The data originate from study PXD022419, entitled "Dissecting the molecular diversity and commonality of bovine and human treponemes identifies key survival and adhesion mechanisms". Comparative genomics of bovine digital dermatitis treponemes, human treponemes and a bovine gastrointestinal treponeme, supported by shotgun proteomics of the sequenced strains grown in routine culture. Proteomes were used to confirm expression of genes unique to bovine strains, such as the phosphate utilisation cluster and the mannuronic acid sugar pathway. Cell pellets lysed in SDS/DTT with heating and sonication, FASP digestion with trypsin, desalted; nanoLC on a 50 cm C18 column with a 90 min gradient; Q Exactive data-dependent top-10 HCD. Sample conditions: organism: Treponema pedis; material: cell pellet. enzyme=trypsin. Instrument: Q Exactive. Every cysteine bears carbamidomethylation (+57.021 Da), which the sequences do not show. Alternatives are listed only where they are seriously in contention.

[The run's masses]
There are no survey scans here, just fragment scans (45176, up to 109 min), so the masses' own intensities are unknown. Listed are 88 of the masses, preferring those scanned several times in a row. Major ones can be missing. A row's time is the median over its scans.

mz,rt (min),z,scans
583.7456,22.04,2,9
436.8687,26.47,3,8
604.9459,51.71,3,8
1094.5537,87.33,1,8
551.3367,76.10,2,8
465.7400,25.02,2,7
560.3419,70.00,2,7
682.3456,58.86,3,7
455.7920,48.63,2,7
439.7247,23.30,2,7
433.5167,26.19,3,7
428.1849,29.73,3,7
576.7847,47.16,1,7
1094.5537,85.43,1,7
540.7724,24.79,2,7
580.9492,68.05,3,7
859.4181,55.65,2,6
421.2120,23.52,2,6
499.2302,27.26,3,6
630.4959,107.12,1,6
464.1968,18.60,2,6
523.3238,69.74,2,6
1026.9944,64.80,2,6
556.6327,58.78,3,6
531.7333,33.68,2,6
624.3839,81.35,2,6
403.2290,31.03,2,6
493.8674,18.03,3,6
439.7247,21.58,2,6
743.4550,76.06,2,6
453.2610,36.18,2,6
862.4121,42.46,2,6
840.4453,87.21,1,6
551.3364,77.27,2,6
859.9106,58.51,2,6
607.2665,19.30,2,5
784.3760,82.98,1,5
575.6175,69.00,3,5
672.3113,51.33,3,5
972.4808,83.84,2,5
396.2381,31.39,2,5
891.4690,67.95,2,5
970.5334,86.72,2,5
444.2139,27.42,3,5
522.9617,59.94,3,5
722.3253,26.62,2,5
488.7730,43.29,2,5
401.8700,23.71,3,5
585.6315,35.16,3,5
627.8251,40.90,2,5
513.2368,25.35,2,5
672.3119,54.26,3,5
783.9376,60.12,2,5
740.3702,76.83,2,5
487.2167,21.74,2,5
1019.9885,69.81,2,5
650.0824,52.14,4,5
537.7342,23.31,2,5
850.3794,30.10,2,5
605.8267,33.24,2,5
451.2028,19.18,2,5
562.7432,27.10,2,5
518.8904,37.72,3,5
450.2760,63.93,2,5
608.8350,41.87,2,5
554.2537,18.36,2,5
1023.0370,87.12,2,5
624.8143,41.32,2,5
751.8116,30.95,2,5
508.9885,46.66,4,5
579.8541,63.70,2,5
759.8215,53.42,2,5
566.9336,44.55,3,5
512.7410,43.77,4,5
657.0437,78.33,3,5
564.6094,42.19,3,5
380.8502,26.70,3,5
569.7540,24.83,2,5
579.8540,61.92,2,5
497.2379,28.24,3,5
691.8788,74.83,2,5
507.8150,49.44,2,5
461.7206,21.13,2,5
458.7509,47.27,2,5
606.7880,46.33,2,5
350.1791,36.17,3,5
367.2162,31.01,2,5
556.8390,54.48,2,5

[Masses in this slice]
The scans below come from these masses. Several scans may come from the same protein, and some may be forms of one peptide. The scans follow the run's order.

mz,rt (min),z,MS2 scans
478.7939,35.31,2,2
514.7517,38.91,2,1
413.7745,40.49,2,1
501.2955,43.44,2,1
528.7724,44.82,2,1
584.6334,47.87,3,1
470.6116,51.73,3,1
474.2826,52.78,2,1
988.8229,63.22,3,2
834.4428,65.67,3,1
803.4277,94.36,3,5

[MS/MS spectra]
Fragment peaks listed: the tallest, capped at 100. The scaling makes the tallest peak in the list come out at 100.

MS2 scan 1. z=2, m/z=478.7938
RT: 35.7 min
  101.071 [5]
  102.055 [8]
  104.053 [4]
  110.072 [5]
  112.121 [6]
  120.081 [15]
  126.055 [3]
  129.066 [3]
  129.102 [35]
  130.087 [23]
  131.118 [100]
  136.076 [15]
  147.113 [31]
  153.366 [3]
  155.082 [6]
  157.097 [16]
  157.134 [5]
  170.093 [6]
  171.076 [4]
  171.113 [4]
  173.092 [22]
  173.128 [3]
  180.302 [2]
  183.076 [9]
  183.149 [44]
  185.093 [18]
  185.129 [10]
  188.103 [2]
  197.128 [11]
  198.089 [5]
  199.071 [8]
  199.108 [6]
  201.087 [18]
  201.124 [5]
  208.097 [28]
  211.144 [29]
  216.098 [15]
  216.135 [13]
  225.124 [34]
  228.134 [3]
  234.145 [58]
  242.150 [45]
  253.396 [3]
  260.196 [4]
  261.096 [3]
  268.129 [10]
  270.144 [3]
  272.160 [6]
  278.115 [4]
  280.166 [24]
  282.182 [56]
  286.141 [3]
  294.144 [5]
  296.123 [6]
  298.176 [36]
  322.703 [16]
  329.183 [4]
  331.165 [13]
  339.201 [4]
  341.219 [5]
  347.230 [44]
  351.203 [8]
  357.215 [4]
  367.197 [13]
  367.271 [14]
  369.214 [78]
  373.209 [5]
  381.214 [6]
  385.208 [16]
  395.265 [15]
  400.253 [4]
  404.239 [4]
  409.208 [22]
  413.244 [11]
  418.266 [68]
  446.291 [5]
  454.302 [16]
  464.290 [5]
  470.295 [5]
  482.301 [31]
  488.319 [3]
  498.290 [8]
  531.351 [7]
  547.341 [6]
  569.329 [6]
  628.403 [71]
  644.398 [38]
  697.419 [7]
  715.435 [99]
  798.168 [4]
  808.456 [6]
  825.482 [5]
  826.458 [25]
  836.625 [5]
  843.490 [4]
Annotated peaks: {"101.071": "Q immonium", "129.102": "y1-H2O", "130.087": "y1-NH3", "147.113": "y1", "201.124": "y4-NH3++", "216.135": "y2-H2O", "225.124": "b2-NH3", "234.145": "y2", "242.150": "b2", "272.160": "int. ALS", "280.166": "int. SPI-H2O", "282.182": "int. PIA", "298.176": "int. SPI", "329.183": "b3", "347.230": "y3", "369.214": "int. SPIA", "395.265": "int. PIAL", "400.253": "y4-H2O", "409.208": "b4-NH3", "413.244": "y8-H2O++", "418.266": "y4", "482.301": "int. PIALS", "531.351": "y5", "628.403": "y6", "697.419": "y7-H2O", "715.435": "y7", "825.482": "y8-H2O", "843.490": "y8"}
Call: IQSPIALSK (99%)

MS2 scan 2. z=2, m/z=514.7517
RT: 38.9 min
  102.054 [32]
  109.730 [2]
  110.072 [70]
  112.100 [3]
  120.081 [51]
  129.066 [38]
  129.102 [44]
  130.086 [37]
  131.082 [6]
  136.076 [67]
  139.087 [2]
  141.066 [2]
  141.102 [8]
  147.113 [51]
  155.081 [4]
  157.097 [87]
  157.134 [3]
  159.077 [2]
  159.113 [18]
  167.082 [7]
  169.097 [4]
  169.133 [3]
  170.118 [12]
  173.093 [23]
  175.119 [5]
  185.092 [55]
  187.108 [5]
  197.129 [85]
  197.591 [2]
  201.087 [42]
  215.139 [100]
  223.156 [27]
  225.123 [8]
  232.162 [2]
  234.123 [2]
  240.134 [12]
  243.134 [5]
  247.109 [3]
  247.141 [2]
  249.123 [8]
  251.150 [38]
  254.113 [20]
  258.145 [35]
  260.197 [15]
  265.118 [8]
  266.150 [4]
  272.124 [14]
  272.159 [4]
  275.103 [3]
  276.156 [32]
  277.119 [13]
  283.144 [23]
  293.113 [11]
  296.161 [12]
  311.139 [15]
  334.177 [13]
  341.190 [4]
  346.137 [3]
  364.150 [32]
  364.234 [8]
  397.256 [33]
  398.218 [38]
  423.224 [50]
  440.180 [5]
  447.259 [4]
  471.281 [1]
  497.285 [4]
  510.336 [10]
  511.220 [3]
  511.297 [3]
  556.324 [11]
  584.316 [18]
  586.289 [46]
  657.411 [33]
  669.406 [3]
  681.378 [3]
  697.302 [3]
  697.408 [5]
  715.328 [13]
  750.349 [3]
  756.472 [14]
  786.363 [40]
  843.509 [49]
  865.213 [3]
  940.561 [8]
Annotated peaks: {"102.054": "a1", "120.081": "F immonium", "129.102": "y1-H2O", "130.086": "y1-NH3", "136.076": "Y immonium", "147.113": "y1", "215.139": "a2", "225.123": "b2-H2O", "243.134": "b2", "258.145": "y2-H2O", "276.156": "y2", "296.161": "b3-H2O", "364.150": "int. AEY", "423.224": "y3", "440.180": "int. EYF", "511.220": "int. AEYF", "586.289": "y4", "715.328": "y5", "786.363": "y6"}
Call: EIAEYFEK (99%)
Another precursor seems to contribute: SPSVFLHIK, charge 2, m/z 514.30; its peaks: b2 185.092, y2 260.197, b3 272.124, y3 397.256, y5 657.411, y6 756.472, y7 843.509, y8 940.561

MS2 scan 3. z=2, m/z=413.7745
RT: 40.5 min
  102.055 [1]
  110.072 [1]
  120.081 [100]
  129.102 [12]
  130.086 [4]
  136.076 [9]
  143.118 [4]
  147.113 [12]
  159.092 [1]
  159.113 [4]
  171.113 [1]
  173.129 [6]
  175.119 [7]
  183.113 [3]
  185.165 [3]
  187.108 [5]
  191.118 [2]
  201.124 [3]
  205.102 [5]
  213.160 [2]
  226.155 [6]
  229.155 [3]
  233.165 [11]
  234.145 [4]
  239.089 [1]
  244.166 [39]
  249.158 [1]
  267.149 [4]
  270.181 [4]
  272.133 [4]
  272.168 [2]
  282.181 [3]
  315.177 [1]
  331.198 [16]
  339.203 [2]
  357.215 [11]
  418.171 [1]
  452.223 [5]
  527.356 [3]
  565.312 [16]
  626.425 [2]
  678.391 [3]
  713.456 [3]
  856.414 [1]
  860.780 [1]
Annotated peaks: {"129.102": "y1-H2O", "130.086": "y1-NH3", "147.113": "y1", "173.129": "a2", "183.113": "b2-H2O", "201.124": "b2", "226.155": "y2-H2O", "244.166": "y2", "270.181": "int. VIG", "282.181": "b3-H2O", "357.215": "int. SVIG", "527.356": "y5", "626.425": "y6", "713.456": "y7"}
Call: ISVIGIPK (99%)

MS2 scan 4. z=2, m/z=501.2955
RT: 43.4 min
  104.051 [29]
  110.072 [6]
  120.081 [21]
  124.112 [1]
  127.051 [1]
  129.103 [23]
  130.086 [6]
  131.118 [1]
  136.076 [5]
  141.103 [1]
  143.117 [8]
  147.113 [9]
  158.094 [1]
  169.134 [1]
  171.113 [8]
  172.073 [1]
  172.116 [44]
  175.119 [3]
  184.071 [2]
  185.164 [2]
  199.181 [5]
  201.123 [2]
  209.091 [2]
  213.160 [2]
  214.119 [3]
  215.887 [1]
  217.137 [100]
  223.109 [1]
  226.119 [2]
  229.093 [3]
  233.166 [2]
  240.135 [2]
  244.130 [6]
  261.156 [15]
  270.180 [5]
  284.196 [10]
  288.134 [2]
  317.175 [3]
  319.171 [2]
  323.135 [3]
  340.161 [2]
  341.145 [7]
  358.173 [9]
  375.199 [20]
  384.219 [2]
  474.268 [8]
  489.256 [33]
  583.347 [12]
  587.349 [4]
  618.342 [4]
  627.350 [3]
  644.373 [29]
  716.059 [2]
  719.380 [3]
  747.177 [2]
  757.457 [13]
Annotated peaks: {"104.051": "M immonium", "129.103": "y1-H2O", "130.086": "y1-NH3", "143.117": "int. IG-CO", "147.113": "y1", "171.113": "int. IG", "185.164": "int. LV-CO", "213.160": "int. LV", "214.119": "int. VN", "217.137": "a2", "229.093": "int. NN", "244.130": "y2-NH3", "261.156": "y2", "270.180": "int. GLV", "284.196": "int. LIG", "358.173": "y3-NH3", "375.199": "y3", "474.268": "y4", "587.349": "y5", "627.350": "y6-NH3", "644.373": "y6", "757.457": "y7"}
Call: MLIGLVNNK (99%)

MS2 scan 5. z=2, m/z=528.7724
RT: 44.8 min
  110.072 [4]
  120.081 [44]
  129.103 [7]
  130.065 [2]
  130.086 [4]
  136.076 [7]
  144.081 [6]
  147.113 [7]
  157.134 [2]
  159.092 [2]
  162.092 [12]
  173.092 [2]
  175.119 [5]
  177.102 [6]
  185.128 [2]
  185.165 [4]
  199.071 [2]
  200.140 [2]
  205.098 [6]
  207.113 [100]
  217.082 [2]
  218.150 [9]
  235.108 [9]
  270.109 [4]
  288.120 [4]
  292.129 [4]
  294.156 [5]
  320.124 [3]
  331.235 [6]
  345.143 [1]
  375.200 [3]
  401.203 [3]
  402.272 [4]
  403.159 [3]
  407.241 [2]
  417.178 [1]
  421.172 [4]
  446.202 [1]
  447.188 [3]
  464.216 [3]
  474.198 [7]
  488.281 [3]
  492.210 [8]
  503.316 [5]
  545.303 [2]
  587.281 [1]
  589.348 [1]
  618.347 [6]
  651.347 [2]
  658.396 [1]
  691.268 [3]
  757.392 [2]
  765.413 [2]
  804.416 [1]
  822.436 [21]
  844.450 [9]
Annotated peaks: {"120.081": "F immonium", "129.103": "y1-H2O", "130.086": "y1-NH3", "147.113": "y1", "157.134": "int. AI-CO", "173.092": "int. TA", "177.102": "int. FG-CO", "185.128": "int. AI", "199.071": "int. DT-H2O", "200.140": "y2-H2O", "205.098": "int. FG", "207.113": "a2", "217.082": "int. DT", "218.150": "y2", "235.108": "b2", "270.109": "int. DTA-H2O", "288.120": "int. DTA", "292.129": "b3", "320.124": "int. GFD", "331.235": "y3", "401.203": "int. DTAI", "402.272": "y4", "421.172": "int. GFDT", "503.316": "y5", "618.347": "y6", "765.413": "y7", "822.436": "y8"}
Call: SFGFDTAIAK (99%)
Another precursor seems to contribute: GVHIVTVNDYLAER, charge 3, m/z 529.28; its peaks: y1 175.119, b3 294.156, y3 375.200, b4 407.241, y4 488.281, y5 651.347

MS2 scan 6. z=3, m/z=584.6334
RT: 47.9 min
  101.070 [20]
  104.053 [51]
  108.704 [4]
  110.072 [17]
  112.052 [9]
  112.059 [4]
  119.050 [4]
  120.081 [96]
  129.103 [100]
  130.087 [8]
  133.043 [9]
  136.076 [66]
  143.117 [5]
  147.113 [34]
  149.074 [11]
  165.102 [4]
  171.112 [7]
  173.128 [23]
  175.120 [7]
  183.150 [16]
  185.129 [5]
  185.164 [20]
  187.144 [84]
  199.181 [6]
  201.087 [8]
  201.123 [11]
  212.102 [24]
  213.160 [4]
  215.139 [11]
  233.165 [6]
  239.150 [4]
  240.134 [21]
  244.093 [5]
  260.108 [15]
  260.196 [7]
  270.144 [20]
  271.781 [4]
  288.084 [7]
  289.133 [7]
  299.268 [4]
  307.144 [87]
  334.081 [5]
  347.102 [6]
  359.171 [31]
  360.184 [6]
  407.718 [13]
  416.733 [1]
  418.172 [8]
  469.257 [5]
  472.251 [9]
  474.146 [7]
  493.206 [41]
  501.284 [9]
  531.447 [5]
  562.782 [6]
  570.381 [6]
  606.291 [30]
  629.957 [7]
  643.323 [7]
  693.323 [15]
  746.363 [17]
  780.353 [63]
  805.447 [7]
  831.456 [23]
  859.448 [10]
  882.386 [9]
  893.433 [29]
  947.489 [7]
Annotated peaks: {"101.070": "Q immonium", "104.053": "M immonium", "120.081": "F immonium", "129.103": "y1-H2O", "130.087": "y1-NH3", "133.043": "C(cam) immonium", "143.117": "int. LG-CO", "147.113": "y1", "171.112": "int. LG", "173.128": "int. IS-CO", "201.123": "int. IS", "212.102": "int. PN", "260.108": "b2", "289.133": "y2-H2O", "307.144": "y2", "347.102": "int. GEC", "359.171": "int. PNF", "418.172": "y3-H2O", "493.206": "y4", "606.291": "y5", "693.323": "y6", "746.363": "b6", "780.353": "y7", "831.456": "a7", "859.448": "b7", "893.433": "y8"}
Call: MQKPNFLISSLGECK (99%)

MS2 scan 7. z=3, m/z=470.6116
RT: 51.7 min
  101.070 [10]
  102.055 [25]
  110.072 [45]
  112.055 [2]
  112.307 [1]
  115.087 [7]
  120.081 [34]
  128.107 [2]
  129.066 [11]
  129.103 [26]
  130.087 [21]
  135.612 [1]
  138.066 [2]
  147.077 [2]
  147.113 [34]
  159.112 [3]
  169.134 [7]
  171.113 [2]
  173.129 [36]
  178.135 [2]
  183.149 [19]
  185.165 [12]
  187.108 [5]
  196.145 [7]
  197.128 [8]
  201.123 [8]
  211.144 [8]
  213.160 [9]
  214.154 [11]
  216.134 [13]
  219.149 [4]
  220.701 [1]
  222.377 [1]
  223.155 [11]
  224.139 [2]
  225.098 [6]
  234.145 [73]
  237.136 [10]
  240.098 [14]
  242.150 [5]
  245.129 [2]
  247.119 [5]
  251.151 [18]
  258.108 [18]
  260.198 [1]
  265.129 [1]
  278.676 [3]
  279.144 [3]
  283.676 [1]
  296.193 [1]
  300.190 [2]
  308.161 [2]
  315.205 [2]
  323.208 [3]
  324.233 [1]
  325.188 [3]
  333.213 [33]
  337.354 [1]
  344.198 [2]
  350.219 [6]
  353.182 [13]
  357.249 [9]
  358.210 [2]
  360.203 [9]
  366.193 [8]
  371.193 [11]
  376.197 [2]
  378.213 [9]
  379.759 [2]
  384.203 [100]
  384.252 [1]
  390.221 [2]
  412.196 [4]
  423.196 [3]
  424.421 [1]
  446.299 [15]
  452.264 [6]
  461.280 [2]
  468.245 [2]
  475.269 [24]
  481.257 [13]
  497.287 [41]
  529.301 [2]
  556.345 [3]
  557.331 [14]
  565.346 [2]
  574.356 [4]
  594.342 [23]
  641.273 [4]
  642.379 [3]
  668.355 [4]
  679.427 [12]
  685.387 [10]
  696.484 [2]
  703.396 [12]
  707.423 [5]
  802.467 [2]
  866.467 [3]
Annotated peaks: {"101.070": "Q immonium", "102.055": "E immonium", "110.072": "H immonium", "120.081": "F immonium", "129.103": "y1-H2O", "130.087": "y1-NH3", "147.113": "y1", "159.112": "int. VS-CO", "183.149": "int. LP-CO", "185.165": "int. IV-CO", "187.108": "int. VS", "211.144": "int. LP", "213.160": "int. IV", "214.154": "int. QI-CO", "216.134": "y2-H2O", "219.149": "a2", "223.155": "int. HL-CO", "234.145": "y2", "237.136": "int. VH", "240.098": "int. EQ-H2O", "242.150": "int. QI", "251.151": "int. HL", "258.108": "int. EQ", "278.676": "y5-H2O++", "300.190": "int. IVS", "315.205": "y3-H2O", "333.213": "y3", "350.219": "int. VHL", "353.182": "int. IEQ-H2O", "366.193": "b3-H2O", "371.193": "int. IEQ", "384.203": "b3", "446.299": "y4", "468.245": "int. PIEQ", "497.287": "b4", "556.345": "y5-H2O", "557.331": "y5-NH3", "574.356": "y5", "594.342": "b5", "679.427": "a6", "685.387": "y6-H2O", "703.396": "y6", "707.423": "b6"}
Call: FVHLPIEQIVSK (99%)

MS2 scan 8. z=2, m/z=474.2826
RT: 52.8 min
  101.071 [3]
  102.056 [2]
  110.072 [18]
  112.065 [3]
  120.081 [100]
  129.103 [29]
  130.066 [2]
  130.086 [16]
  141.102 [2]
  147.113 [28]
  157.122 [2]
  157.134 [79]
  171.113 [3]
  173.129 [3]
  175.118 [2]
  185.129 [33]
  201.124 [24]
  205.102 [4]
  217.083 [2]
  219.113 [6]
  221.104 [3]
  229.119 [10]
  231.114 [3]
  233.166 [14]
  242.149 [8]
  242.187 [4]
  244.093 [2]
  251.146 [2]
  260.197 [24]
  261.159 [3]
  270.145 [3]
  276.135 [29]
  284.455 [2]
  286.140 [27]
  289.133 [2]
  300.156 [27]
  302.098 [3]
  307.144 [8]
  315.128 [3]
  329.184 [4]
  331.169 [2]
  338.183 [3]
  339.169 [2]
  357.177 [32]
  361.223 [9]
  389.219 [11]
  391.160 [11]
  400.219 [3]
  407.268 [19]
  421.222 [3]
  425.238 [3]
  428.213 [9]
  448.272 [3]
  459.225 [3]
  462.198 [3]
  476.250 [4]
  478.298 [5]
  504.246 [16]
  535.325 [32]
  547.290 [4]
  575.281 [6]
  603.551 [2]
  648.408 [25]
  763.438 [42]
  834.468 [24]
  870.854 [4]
Annotated peaks: {"120.081": "F immonium", "129.103": "y1-H2O", "130.086": "y1-NH3", "147.113": "y1", "157.134": "a2", "171.113": "int. IG", "185.129": "b2", "201.124": "int. DI-CO", "219.113": "int. AF", "229.119": "int. DI", "233.166": "int. FL-CO", "242.149": "int. IGA", "242.187": "y2-H2O", "260.197": "y2", "261.159": "int. FL", "276.135": "int. GAF", "286.140": "int. DIG", "300.156": "b3", "357.177": "int. ADIG", "389.219": "int. IGAF", "407.268": "y3", "478.298": "y4", "535.325": "y5", "648.408": "y6", "763.438": "y7", "834.468": "y8"}
Call: LADIGAFLK (99%)

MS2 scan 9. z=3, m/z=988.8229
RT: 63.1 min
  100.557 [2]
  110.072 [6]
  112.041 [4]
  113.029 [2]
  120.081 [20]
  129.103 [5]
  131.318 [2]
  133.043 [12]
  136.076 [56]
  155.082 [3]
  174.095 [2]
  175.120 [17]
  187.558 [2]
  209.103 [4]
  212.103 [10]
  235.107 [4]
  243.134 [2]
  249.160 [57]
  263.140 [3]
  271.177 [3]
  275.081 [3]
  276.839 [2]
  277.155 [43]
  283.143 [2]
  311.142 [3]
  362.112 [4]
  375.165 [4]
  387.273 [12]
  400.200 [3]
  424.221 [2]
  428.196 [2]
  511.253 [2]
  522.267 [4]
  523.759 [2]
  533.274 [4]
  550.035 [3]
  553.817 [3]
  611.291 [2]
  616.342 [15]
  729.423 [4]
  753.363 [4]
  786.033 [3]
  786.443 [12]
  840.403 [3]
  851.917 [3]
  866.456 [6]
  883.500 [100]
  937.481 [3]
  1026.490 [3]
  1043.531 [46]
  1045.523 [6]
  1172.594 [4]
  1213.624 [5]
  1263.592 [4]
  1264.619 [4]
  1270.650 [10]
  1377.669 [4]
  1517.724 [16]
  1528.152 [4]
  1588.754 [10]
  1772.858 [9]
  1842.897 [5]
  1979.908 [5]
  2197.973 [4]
Annotated peaks: {"110.072": "H immonium", "120.081": "F immonium", "133.043": "C(cam) immonium", "136.076": "Y immonium", "155.082": "int. PG", "175.120": "y1", "209.103": "int. HA", "212.103": "int. PN", "235.107": "int. FS", "249.160": "a2", "263.140": "int. YV", "271.177": "y2-NH3", "275.081": "int. CGG", "277.155": "b2", "362.112": "int. SCGG", "375.165": "int. PNY", "387.273": "y3", "400.200": "int. YVH", "424.221": "b3", "428.196": "int. GICP", "511.253": "b4", "522.267": "y9++", "611.291": "int. PNYVH", "616.342": "y5", "729.423": "y6", "786.443": "y7", "866.456": "y8-NH3", "883.500": "y8", "1026.490": "y9-NH3", "1043.531": "y9", "1213.624": "y11", "1263.592": "b11", "1270.650": "y12", "1517.724": "y14", "1588.754": "y15", "1772.858": "y17"}
Call: IYFSPNYVHAAIASCGGICPGINDVIR (99%)

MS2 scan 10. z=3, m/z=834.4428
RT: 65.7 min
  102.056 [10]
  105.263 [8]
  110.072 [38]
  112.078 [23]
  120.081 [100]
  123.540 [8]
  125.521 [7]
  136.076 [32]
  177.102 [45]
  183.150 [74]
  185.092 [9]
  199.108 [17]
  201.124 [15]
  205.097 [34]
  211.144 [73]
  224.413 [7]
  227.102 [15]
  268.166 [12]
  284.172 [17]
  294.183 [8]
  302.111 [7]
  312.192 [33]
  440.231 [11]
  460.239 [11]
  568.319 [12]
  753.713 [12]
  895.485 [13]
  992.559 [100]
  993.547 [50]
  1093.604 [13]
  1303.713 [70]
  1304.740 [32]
Annotated peaks: {"102.056": "E immonium", "110.072": "H immonium", "120.081": "F immonium", "136.076": "Y immonium", "177.102": "a2", "183.150": "int. PI-CO", "185.092": "int. SP", "199.108": "int. TP", "201.124": "int. IS", "205.097": "b2", "211.144": "int. PI", "227.102": "int. PE", "284.172": "y2", "294.183": "int. PLT-H2O", "312.192": "int. PLT", "568.319": "y5", "895.485": "y8", "992.559": "y9", "1093.604": "y10", "1303.713": "y12"}
Call: GFISEYGFSPIPLTPEVVNGIHK (90%)

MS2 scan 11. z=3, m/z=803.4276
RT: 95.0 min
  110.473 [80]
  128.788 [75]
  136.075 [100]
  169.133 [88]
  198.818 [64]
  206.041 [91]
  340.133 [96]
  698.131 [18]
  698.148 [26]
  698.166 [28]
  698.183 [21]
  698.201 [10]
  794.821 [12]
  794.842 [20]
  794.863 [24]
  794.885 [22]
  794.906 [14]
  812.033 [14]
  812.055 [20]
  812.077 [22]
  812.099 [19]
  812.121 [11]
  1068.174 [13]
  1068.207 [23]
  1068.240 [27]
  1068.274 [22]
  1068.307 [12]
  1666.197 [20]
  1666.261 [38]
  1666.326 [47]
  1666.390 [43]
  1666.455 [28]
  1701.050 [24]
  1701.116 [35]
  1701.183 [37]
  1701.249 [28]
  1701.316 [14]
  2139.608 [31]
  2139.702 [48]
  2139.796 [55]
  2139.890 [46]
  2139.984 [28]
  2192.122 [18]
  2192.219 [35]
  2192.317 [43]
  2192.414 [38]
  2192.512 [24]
Annotated peaks: nothing assigned
Call: unassigned

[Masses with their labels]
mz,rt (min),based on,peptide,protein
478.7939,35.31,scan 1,IQSPIALSK,pfk
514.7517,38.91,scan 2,EIAEYFEK,pfk
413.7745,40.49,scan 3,ISVIGIPK,pfk
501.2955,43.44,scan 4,MLIGLVNNK,pfk
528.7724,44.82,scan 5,SFGFDTAIAK,pfk
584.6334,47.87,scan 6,MQKPNFLISSLGECK,pfk
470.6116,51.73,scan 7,FVHLPIEQIVSK,pfk
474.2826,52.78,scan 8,LADIGAFLK,pfk
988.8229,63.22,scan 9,IYFSPNYVHAAIASCGGICPGINDVIR,pfk
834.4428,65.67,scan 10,GFISEYGFSPIPLTPEVVNGIHK,pfk
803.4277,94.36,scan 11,unassigned,-

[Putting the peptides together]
- Scans 1, 2, 3, 4, 5, 6, 7, 8, 9 and 10: 10 peptides of ATP-dependent 6-phosphofructokinase (pfk, S6A5C1, Treponema pedis). These scans cover residues 1-24, 70-96, 120-142, 199-206, 218-227, 329-337, 339-346 and 393-413 of its 438 residues.